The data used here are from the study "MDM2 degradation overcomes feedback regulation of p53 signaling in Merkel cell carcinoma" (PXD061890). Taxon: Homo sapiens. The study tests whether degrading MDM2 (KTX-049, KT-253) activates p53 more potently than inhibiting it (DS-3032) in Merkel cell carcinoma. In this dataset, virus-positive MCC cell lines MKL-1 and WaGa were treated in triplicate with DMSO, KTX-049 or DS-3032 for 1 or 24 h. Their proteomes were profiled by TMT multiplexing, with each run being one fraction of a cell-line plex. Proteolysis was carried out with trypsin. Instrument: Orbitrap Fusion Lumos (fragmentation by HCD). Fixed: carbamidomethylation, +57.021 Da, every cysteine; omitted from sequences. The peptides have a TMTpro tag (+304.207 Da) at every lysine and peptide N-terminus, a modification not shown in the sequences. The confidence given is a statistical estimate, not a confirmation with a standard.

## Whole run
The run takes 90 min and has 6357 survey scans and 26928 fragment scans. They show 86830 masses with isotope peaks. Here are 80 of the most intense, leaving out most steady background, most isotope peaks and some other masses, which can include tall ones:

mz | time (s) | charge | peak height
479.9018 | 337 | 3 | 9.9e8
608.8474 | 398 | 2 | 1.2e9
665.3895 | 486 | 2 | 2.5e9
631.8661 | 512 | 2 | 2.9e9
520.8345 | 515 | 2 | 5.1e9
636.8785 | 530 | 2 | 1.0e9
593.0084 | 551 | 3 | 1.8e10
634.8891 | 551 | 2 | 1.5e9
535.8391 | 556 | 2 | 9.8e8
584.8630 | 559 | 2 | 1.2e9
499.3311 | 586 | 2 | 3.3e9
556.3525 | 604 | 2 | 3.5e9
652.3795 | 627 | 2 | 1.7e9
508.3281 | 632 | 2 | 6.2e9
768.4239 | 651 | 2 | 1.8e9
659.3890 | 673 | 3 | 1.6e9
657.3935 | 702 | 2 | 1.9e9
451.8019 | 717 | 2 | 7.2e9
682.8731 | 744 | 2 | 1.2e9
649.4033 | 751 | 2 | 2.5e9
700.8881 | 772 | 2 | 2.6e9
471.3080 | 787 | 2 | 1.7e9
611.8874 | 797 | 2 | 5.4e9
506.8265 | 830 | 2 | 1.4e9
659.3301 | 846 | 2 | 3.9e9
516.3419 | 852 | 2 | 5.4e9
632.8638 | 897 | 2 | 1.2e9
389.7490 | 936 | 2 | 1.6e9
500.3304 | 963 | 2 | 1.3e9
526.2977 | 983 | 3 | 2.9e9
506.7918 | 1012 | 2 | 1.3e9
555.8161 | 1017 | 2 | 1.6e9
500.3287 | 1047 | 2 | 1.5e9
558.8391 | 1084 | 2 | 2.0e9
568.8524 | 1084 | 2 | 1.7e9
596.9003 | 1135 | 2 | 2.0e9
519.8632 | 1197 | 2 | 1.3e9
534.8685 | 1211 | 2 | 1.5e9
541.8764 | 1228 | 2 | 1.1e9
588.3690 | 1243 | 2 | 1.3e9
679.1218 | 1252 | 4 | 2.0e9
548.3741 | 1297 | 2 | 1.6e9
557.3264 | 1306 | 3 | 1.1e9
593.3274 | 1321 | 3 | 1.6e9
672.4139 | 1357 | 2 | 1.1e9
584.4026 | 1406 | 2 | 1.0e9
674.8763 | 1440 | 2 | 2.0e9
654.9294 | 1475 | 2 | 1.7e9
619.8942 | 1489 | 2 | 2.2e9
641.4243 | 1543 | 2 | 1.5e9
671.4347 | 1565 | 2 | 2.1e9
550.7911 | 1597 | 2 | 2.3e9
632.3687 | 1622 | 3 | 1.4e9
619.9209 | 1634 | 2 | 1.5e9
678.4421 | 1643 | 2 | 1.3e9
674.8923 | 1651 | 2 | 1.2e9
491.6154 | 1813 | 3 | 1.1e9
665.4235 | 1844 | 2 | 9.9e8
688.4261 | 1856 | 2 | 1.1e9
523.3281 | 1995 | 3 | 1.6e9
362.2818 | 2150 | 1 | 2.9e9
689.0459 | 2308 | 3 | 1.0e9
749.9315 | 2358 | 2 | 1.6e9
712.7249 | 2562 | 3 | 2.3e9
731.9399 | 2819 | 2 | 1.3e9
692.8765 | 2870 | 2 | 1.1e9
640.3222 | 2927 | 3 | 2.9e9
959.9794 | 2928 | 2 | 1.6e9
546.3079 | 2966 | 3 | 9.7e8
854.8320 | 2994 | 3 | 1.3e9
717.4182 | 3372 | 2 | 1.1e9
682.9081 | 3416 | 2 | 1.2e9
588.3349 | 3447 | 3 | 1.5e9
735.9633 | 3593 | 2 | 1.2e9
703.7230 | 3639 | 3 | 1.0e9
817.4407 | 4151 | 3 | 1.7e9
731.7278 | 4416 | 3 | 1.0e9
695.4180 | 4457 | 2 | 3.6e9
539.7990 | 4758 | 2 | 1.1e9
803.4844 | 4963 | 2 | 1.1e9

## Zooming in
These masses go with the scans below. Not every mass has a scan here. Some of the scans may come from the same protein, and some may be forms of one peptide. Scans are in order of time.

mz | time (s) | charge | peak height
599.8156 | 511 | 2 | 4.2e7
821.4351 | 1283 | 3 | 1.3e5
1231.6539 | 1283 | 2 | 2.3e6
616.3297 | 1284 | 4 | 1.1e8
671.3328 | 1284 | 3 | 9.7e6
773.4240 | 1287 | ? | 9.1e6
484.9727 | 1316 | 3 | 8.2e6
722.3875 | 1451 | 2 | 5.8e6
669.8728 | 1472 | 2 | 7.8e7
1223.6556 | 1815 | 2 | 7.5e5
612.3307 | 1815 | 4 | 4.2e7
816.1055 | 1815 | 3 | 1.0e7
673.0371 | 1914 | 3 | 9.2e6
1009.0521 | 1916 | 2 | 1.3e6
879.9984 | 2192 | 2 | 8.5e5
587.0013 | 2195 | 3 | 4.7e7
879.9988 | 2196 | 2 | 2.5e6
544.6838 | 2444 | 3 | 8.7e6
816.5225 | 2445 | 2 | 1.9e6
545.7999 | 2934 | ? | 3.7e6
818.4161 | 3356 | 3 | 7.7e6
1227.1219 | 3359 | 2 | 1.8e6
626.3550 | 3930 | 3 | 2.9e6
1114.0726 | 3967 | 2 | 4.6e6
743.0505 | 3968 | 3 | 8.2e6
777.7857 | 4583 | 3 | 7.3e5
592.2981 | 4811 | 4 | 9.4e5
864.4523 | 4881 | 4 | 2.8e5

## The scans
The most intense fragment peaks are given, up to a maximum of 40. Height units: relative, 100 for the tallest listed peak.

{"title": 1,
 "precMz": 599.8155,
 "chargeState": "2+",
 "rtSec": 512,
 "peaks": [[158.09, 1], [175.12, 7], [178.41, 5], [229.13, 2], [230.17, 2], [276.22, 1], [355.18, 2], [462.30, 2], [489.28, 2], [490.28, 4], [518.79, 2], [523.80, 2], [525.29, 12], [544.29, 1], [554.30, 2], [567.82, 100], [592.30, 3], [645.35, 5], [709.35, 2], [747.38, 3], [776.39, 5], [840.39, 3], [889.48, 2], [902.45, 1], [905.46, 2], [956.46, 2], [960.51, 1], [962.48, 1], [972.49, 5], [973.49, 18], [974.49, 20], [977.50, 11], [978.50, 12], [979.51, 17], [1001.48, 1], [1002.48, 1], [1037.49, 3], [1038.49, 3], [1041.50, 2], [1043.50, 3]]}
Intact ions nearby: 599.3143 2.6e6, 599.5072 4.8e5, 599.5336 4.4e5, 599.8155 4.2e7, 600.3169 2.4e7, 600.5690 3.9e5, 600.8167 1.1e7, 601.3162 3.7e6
Interpreted peaks:
  175.12 y1 +R
  490.28 y4 +MIA
  747.38 y6 +QE
  709.35 b3 +M(ox)QE
  840.39 b4 +M
  158.09 y1-NH3
  229.13 y2-NH3
  645.35 b3-CH4SO
  776.39 b4-CH4SO
  889.48 b5-CH4SO
  960.51 b6-CH4SO
  567.82 precursor-CH4SO++
ID: M(ox)QEMIAR
Conf.: 90%
Protein: Septin-2 (SEPTIN2, Q15019)

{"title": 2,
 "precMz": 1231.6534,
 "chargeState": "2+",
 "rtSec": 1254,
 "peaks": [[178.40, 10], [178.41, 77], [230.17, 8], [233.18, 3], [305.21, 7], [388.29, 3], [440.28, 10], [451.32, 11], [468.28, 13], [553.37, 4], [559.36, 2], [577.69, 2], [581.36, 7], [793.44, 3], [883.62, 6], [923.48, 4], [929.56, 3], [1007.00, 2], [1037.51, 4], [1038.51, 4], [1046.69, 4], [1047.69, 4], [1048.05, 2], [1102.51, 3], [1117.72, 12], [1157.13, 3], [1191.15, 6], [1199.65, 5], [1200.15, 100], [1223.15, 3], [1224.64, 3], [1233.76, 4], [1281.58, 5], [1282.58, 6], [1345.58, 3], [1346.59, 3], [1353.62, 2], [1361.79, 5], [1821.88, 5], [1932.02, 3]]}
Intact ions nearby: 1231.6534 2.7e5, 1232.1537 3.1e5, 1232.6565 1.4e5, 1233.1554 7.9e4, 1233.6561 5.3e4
Interpreted peaks:
  451.32 y1 +K
  883.62 y2 +K
  1046.69 y3 +Y
  1117.72 y4 +A
  1361.79 y6 +ED
  468.28 b1 +Y
  581.36 b2 +L
  1345.58 b8
  793.44 b4-CH4SO
  1037.51 b6-CH4SO
  1281.58 b8-CH4SO
  440.28 a1
  553.37 a2
  1199.65 precursor-CH4SO++
  305.21 intact tag
  1038.51 b6-CH4SO M+1
  1047.69 y3 M+1
  1282.58 b8-CH4SO M+1
  1346.59 b8 M+1
ID: YLM(ox)EEDEDAYKK
Conf.: 99%
Protein: Large ribosomal subunit protein uL18 (RPL5, P46777)

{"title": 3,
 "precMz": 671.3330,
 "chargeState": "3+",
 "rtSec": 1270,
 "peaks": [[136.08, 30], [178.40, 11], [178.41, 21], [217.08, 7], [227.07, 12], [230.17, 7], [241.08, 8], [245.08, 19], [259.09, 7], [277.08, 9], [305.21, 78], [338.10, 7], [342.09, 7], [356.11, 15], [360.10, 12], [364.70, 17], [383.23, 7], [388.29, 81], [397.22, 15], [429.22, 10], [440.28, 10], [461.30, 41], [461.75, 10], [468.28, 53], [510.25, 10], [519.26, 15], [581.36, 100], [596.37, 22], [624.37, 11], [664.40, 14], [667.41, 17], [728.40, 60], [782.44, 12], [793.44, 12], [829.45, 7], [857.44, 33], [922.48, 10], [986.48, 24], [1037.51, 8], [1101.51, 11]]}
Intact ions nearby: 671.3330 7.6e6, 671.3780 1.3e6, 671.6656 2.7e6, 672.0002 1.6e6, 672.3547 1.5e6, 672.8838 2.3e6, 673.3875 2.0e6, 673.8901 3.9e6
Interpreted peaks: no ion series assigned
ID: no confident match

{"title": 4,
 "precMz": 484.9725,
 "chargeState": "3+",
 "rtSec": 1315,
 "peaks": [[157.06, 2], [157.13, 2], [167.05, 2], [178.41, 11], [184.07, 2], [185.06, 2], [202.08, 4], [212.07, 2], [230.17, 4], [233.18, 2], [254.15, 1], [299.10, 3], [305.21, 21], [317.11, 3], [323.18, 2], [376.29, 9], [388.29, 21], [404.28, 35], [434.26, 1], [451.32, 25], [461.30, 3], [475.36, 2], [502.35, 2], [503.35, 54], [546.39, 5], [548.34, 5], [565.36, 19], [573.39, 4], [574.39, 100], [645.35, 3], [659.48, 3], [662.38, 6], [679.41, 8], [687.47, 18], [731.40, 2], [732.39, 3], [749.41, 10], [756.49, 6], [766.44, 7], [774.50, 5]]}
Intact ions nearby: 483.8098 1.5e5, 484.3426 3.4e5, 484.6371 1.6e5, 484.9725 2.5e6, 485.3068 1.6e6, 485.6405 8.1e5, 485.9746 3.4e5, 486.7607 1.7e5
Interpreted peaks:
  451.32 y1 +K
  565.36 y2 +N
  679.41 y3 +N
  766.44 y4 +S
  404.28 b1 +V
  503.35 b2 +V
  574.39 b3 +A
  687.47 b4 +L
  774.50 b5 +S
  548.34 y2-NH3
  662.38 y3-NH3
  749.41 y4-NH3
  756.49 b5-H2O
  376.29 a1
  475.36 a2
  546.39 a3
  659.48 a4
  184.07 int SN-H2O
  202.08 int SN
  305.21 intact tag
ID: VVALSNNK
Conf.: 99%
Protein: Erbin (ERBIN, Q96RT1)

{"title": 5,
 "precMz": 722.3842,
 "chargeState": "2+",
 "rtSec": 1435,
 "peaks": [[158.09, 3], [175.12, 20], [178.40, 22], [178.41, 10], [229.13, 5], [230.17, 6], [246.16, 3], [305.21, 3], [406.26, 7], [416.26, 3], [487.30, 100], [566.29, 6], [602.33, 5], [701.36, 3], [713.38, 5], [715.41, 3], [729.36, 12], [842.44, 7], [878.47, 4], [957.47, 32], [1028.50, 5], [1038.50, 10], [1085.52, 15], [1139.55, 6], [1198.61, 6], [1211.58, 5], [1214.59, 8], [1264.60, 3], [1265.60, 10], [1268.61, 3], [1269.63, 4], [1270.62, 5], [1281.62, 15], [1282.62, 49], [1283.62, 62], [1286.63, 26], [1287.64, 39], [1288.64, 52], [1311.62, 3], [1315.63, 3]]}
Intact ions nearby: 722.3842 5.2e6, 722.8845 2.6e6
Interpreted peaks:
  175.12 y1 +R
  246.16 y2 +A
  416.26 y4 +GL
  487.30 y5 +A
  602.33 y6 +D
  715.41 y7 +L
  878.47 y8 +Y
  1038.50 y9 +C
  406.26 b1 +T
  566.29 b2 +C
  729.36 b3 +Y
  842.44 b4 +L
  957.47 b5 +D
  1028.50 b6 +A
  1085.52 b7 +G
  1198.61 b8 +L
  158.09 y1-NH3
  229.13 y2-NH3
  701.36 a3
  713.38 precursor-H2O++
  305.21 intact tag
ID: TCYLDAGLAR
Conf.: 99%
Protein: Large ribosomal subunit protein uL18 (RPL5, P46777)

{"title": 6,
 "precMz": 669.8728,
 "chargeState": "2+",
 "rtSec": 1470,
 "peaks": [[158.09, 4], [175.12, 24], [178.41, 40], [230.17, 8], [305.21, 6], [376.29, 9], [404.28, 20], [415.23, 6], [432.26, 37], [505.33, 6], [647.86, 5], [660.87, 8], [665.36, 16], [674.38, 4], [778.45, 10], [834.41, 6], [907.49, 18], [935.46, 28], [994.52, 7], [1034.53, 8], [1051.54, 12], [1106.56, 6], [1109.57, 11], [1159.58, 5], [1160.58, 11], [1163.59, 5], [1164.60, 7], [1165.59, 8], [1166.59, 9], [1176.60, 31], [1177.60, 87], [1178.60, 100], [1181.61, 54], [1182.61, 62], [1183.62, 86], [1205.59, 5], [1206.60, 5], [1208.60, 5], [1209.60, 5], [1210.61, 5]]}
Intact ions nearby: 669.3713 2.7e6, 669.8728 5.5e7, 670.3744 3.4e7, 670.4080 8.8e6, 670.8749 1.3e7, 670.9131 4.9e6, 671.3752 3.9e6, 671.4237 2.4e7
Interpreted peaks:
  175.12 y1 +R
  432.26 y4 +SGL
  674.38 y6 +LE
  834.41 y7 +C
  935.46 y8 +T
  404.28 b1 +V
  505.33 b2 +T
  665.36 b3 +C
  778.45 b4 +L
  907.49 b5 +E
  994.52 b6 +S
  1051.54 b7 +G
  158.09 y1-NH3
  415.23 y4-NH3
  376.29 a1
  660.87 precursor-H2O++
  305.21 intact tag
ID: VTCLESGLR
Conf.: 99%
Protein: Mitochondrial-processing peptidase subunit beta (PMPCB, O75439)

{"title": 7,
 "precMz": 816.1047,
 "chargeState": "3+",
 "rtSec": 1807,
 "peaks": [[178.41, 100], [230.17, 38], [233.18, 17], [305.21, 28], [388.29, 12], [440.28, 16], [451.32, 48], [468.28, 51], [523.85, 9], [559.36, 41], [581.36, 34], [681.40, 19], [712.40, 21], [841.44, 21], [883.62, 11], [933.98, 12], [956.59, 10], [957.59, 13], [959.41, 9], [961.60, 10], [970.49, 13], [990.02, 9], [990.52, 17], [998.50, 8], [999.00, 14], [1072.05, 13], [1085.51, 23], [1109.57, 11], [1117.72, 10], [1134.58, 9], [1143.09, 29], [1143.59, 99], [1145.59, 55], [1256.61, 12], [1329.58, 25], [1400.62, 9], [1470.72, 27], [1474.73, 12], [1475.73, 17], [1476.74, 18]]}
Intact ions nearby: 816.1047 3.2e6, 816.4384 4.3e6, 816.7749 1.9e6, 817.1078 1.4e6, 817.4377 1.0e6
Relative to scan 2, the neutral mass is about 16.00 Da lighter. Shared peaks include that scan's b1, b2, y1, y2 and y4. Moved by the same mass: scan 2's b8 to 1329.58.
Interpreted peaks:
  451.32 y1 +K
  883.62 y2 +K
  523.85 y3++ +Y
  1117.72 y4 +A
  559.36 y4++
  681.40 y6++ +ED
  990.02 y11++
  468.28 b1 +Y
  581.36 b2 +L
  712.40 b3 +M
  841.44 b4 +E
  970.49 b5 +E
  1085.51 b6 +D
  1329.58 b8 +ED
  1400.62 b9 +A
  998.50 b11++ +YK
  440.28 a1
  305.21 intact tag
  990.52 y11++ M+1
  999.00 b11++ M+1
ID: YLMEEDEDAYKK
Conf.: 99%
Protein: Large ribosomal subunit protein uL18 (RPL5, P46777)

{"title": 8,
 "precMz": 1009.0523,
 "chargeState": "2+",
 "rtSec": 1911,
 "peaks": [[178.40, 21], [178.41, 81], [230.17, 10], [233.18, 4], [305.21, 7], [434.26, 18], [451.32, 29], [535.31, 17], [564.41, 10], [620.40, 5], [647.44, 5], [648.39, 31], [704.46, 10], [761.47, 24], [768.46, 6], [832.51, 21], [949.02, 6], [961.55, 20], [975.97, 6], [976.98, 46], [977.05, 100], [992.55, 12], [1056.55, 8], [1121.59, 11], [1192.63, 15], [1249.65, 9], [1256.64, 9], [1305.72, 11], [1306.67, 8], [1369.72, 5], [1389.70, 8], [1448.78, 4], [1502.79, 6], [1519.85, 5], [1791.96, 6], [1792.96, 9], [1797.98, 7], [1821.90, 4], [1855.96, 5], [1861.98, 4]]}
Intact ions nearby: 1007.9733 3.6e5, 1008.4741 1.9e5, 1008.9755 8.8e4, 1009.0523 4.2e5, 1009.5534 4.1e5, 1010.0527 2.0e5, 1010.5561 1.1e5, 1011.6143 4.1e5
Interpreted peaks:
  451.32 y1 +K
  564.41 y2 +I
  768.46 y4 +GM(ox)
  1056.55 y6 +CQ
  1256.64 y8 +AE
  1369.72 y9 +L
  434.26 b1 +E
  535.31 b2 +T
  648.39 b3 +I
  761.47 b4 +L
  832.51 b5 +A
  961.55 b6 +E
  1121.59 b7 +C
  1249.65 b8 +Q
  1306.67 b9 +G
  647.44 y3-CH4SO
  704.46 y4-CH4SO
  992.55 y6-CH4SO
  1192.63 y8-CH4SO
  1305.72 y9-CH4SO
  1519.85 y11-CH4SO
  1389.70 b10-CH4SO
  1502.79 b11-CH4SO
  620.40 a3
  977.05 precursor-CH4SO++
  305.21 intact tag
ID: ETILAECQGM(ox)IK
Conf.: 99%
Protein: Cullin-5 (CUL5, Q93034)

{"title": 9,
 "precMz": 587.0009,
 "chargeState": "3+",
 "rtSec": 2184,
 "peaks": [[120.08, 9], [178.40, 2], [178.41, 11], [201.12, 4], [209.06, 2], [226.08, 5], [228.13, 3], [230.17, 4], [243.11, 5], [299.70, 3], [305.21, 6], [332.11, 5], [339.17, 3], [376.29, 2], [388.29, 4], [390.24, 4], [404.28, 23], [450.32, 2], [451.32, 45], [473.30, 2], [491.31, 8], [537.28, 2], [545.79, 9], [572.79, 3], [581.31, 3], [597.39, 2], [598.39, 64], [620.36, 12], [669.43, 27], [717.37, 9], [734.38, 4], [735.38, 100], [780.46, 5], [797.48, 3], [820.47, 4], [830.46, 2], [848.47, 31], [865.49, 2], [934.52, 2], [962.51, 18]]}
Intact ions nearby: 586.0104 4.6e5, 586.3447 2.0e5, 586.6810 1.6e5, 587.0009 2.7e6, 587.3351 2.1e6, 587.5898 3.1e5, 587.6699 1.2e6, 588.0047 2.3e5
Interpreted peaks:
  451.32 y1 +K
  598.39 y2 +F
  299.70 y2++
  669.43 y3 +A
  797.48 y4 +Q
  404.28 b1 +V
  491.31 b2 +S
  620.36 b3 +E
  735.38 b4 +D
  848.47 b5 +L
  962.51 b6 +N
  780.46 y4-NH3
  473.30 b2-H2O
  717.37 b4-H2O
  830.46 b5-H2O
  376.29 a1
  820.47 a5
  934.52 a6
  228.13 int LN
  243.11 int NQ
  332.11 int SED
  120.08 imm(F)
  305.21 intact tag
ID: VSEDLNQAFK
Conf.: 99%
Protein: Cullin-5 (CUL5, Q93034)

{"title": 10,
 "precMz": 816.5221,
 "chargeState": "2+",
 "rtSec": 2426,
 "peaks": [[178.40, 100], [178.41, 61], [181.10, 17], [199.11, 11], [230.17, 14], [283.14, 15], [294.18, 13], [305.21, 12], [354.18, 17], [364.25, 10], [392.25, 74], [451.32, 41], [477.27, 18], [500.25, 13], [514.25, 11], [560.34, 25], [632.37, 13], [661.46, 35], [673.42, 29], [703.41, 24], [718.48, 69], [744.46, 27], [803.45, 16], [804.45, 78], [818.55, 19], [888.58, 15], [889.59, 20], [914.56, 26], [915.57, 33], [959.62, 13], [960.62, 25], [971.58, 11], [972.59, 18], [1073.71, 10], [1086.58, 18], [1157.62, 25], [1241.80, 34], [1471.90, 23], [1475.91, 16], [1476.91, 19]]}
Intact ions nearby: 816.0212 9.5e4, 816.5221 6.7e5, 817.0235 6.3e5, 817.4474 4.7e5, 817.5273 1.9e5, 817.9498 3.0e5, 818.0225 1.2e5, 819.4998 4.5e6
Interpreted peaks:
  451.32 y1 +K
  661.46 y3 +PI
  718.48 y4 +G
  888.58 y6 +AV
  959.62 y7 +A
  392.25 b1 +S
  560.34 b3 +PA
  673.42 b4 +I
  744.46 b5 +A
  914.56 b7 +AV
  971.58 b8 +G
  364.25 a1
  305.21 intact tag
ID: SPAIAAVGPIK
Conf.: 99%
Protein: Mitochondrial-processing peptidase subunit beta (PMPCB, O75439)

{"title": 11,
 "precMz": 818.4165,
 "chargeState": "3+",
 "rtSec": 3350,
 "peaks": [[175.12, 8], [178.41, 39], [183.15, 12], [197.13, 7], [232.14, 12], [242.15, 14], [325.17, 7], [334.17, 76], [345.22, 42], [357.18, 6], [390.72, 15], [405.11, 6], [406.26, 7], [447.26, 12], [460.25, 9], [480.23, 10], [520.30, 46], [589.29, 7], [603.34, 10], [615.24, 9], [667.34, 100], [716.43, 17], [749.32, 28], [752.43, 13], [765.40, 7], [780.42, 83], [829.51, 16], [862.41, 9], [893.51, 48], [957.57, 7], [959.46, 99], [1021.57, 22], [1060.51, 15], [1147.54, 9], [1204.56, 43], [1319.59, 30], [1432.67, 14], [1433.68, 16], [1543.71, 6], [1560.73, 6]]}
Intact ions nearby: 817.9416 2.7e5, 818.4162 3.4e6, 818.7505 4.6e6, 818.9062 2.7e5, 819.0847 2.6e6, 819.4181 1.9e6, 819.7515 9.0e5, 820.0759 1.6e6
Interpreted peaks:
  175.12 y1 +R
  232.14 y2 +G
  345.22 y3 +I
  460.25 y4 +D
  589.29 y5 +E
  749.32 y6 +C
  862.41 y7 +I
  959.46 y8 +P
  480.23 y8++
  1060.51 y9 +T
  1147.54 y10 +S
  1204.56 y11 +G
  1319.59 y12 +D
  1432.67 y13 +L
  1560.73 y14 +Q
  406.26 b1 +T
  520.30 b2 +N
  667.34 b3 +M(ox)
  780.42 b4 +L
  893.51 b5 +L
  1021.57 b6 +Q
  1543.71 y14-NH3
  603.34 b3-CH4SO
  716.43 b4-CH4SO
  829.51 b5-CH4SO
  957.57 b6-CH4SO
  752.43 a4
  242.15 int LQ
  357.18 int QLD
  405.11 int CED
  615.24 int PICED
  1433.68 y13 M+1
ID: TNM(ox)LLQLDGSTPICEDIGR
Conf.: 99%
Protein: Mitochondrial-processing peptidase subunit beta (PMPCB, O75439)

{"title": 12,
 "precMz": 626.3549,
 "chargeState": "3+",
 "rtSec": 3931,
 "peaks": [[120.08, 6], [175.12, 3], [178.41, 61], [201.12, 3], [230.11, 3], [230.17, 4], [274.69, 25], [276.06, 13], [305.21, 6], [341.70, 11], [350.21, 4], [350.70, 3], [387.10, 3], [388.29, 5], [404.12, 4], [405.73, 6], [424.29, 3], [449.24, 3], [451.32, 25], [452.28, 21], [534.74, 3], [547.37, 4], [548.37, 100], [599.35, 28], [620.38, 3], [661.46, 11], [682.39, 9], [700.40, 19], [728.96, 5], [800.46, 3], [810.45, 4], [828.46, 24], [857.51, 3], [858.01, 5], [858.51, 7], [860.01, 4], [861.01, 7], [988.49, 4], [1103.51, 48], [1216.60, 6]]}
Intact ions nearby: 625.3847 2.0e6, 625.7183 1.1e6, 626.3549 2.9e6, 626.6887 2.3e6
Interpreted peaks:
  451.32 y1 +K
  548.37 y2 +P
  274.69 y2++
  661.46 y3 +L
  452.28 b1 +F
  599.35 b2 +F
  700.40 b3 +T
  828.46 b4 +Q
  988.49 b5 +C
  1103.51 b6 +D
  1216.60 b7 +I
  682.39 b3-H2O
  810.45 b4-H2O
  424.29 a1
  800.46 a4
  230.11 int TQ
  276.06 int CD
  404.12 int QCD
  120.08 imm(F)
  305.21 intact tag
ID: FFTQCDILPK
Conf.: 99%
Protein: Cullin-5 (CUL5, Q93034)

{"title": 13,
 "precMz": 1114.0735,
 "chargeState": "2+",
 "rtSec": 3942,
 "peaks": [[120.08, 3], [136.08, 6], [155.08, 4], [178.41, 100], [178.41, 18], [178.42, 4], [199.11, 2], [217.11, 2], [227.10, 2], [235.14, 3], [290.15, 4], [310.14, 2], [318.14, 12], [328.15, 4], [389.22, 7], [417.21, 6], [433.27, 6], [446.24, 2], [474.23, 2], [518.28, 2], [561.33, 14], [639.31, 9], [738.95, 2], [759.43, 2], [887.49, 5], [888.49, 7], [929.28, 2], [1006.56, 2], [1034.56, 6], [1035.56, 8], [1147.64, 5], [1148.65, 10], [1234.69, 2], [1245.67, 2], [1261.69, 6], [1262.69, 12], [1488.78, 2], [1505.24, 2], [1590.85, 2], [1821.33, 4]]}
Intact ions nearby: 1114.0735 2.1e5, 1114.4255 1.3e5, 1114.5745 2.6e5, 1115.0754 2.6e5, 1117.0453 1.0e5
Interpreted peaks:
  639.31 y6
  433.27 b1 +Q
  561.33 b2 +Q
  759.43 b4 +PT
  887.49 b5 +Q
  1034.56 b6 +F
  1147.64 b7 +I
  1261.69 b8 +N
  1006.56 a6
  310.14 int PET-H2O
  318.14 int PGY
  328.15 int PET
  389.22 int QFI
  417.21 int PGYV
  474.23 int PTQF
  120.08 imm(F)
  136.08 imm(Y)
  1035.56 b6 M+1
ID: QQPTQFINPETPGYVGF
Conf.: 99%
Protein: Septin-2 (SEPTIN2, Q15019)

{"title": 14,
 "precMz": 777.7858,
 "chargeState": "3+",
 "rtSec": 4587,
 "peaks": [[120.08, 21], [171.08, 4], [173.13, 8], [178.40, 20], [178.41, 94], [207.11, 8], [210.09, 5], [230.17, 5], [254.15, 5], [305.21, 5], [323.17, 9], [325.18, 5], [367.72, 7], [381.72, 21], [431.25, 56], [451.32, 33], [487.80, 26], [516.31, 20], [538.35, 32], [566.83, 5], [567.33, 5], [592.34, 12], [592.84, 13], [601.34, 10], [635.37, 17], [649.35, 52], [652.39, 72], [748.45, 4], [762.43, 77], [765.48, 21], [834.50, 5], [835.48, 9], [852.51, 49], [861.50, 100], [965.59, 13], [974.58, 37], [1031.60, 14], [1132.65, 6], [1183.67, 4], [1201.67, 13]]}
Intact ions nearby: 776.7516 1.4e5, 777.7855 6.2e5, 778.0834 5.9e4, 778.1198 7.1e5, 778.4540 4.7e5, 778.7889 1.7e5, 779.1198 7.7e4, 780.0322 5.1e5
Interpreted peaks:
  451.32 y1 +K
  538.35 y2 +S
  652.39 y3 +N
  765.48 y4 +I
  852.51 y5 +S
  965.59 y6 +L
  649.35 b3 +TQD
  762.43 b4 +I
  861.50 b5 +V
  974.58 b6 +L
  1031.60 b7 +G
  1132.65 b8 +T
  635.37 y3-NH3
  748.45 y4-NH3
  834.50 y5-H2O
  835.48 y5-NH3
  516.31 b2-H2O
  1201.67 b9-H2O
  120.08 imm(F)
  305.21 intact tag
ID: TQDIVLGTSFLSINSK
Conf.: 99%
Protein: Erbin (ERBIN, Q96RT1)

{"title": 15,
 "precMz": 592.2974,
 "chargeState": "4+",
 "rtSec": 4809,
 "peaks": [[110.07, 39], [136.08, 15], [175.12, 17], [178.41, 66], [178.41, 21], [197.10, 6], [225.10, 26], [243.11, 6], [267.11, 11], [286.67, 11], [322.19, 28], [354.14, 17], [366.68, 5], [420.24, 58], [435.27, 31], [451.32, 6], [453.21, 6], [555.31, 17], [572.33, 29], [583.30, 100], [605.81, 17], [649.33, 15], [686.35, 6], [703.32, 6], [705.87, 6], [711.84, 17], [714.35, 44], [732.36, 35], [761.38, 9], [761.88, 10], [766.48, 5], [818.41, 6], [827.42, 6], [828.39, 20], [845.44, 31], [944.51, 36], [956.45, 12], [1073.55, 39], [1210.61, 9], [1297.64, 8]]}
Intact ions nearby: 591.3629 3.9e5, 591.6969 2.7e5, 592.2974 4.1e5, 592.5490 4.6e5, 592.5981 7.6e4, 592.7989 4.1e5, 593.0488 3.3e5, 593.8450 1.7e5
Interpreted peaks:
  175.12 y1 +R
  322.19 y2 +F
  435.27 y3 +I
  572.33 y4 +H
  286.67 y4++
  732.36 y5 +C
  366.68 y5++
  845.44 y6 +L
  944.51 y7 +V
  1073.55 y8 +E
  1210.61 y9 +H
  605.81 y9++
  1297.64 y10 +S
  649.33 y10++
  705.87 y11++ +L
  420.24 b1 +D
  583.30 b2 +Y
  714.35 b3 +M
  828.39 b4 +N
  956.45 b5 +Q
  711.84 b9++
  818.41 y13-NH3++
  703.32 b9-NH3++
  555.31 a2
  686.35 a3
  197.10 int SH-CO
  225.10 int SH
  243.11 int NQ
  267.11 int HE
  354.14 int SHE
  453.21 int SHEV
  110.07 imm(H)
  136.08 imm(Y)
ID: DYMNQLSHEVLCHIFR
Conf.: 99%
Protein: F-box only protein 38 (FBXO38, Q6PIJ6)

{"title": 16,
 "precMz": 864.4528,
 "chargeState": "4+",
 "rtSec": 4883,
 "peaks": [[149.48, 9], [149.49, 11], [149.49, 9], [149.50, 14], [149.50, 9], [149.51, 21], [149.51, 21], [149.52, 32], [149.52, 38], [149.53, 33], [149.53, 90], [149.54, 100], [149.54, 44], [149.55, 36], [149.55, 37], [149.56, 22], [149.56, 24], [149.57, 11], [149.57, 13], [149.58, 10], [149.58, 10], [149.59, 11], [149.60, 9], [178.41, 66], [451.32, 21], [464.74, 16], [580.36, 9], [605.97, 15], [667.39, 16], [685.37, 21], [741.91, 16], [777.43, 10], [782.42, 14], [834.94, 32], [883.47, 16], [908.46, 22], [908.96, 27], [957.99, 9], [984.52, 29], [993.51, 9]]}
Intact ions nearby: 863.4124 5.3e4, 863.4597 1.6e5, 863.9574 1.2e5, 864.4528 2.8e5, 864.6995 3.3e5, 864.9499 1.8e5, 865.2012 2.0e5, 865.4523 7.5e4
Interpreted peaks:
  451.32 y1 +K
  580.36 y2 +E
  667.39 y3 +S
  782.42 y4 +D
  883.47 y5 +T
  984.52 y6 +T
  464.74 b5++
  685.37 b10++
  741.91 b11++ +L
  777.43 b12++ +A
  834.94 b13++ +D
  908.46 b14++ +M(ox)
  957.99 b15++ +V
  993.51 b16++ +A
  908.96 b14++ M+1
ID: DLEEHIISAGLADM(ox)VAAAETITTDSEK
Conf.: 99%
Protein: Cullin-5 (CUL5, Q93034)

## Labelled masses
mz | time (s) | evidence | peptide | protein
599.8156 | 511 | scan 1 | M(ox)QEMIAR | SEPTIN2
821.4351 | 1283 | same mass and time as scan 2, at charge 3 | YLM(ox)EEDEDAYKK | RPL5
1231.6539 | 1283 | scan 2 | YLM(ox)EEDEDAYKK | RPL5
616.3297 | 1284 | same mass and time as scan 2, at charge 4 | YLM(ox)EEDEDAYKK | RPL5
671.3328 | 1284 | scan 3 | unassigned | -
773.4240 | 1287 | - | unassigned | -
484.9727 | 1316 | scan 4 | VVALSNNK | ERBIN
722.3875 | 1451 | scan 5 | TCYLDAGLAR | RPL5
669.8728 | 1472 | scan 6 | VTCLESGLR | PMPCB
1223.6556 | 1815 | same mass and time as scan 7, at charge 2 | YLMEEDEDAYKK | RPL5
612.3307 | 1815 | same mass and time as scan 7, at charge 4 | YLMEEDEDAYKK | RPL5
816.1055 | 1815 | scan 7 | YLMEEDEDAYKK | RPL5
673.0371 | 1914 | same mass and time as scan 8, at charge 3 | ETILAECQGM(ox)IK | CUL5
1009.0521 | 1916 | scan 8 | ETILAECQGM(ox)IK | CUL5
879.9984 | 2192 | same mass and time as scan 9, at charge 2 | VSEDLNQAFK | CUL5
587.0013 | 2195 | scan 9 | VSEDLNQAFK | CUL5
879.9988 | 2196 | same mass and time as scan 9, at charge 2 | VSEDLNQAFK | CUL5
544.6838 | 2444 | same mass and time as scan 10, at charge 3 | SPAIAAVGPIK | PMPCB
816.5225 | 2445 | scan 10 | SPAIAAVGPIK | PMPCB
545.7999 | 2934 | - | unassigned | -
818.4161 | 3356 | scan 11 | TNM(ox)LLQLDGSTPICEDIGR | PMPCB
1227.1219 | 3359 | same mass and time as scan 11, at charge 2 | TNM(ox)LLQLDGSTPICEDIGR | PMPCB
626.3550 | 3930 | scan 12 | FFTQCDILPK | CUL5
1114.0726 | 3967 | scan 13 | QQPTQFINPETPGYVGF | SEPTIN2
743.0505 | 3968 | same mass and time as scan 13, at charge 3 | QQPTQFINPETPGYVGF | SEPTIN2
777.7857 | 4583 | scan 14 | TQDIVLGTSFLSINSK | ERBIN
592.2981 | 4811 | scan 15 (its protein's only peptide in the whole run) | DYMNQLSHEVLCHIFR | FBXO38 (rests on one peptide)
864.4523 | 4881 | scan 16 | DLEEHIISAGLADM(ox)VAAAETITTDSEK | CUL5

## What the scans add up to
- Scans 1 and 13: 2 peptides of Septin-2 (SEPTIN2, Q15019). These scans cover residues 4-20 and 332-338 of its 361 residues.
- Scans 2, 5 and 7: 2 peptides of Large ribosomal subunit protein uL18 (RPL5, P46777). These scans cover residues 143-152 and 210-221 of its 297 residues.
- Scans 4 and 14: 2 peptides of Erbin (ERBIN, Q96RT1). These scans cover residues 626-633 and 786-801 of its 1412 residues.
- Scans 6, 10 and 11: 3 peptides of Mitochondrial-processing peptidase subunit beta (PMPCB, O75439). These scans cover residues 60-68, 406-424 and 462-472 of its 489 residues.
- Scans 8, 9, 12 and 16: 4 peptides of Cullin-5 (CUL5, Q93034). These scans cover residues 100-109, 275-286, 313-339 and 502-511 of its 780 residues.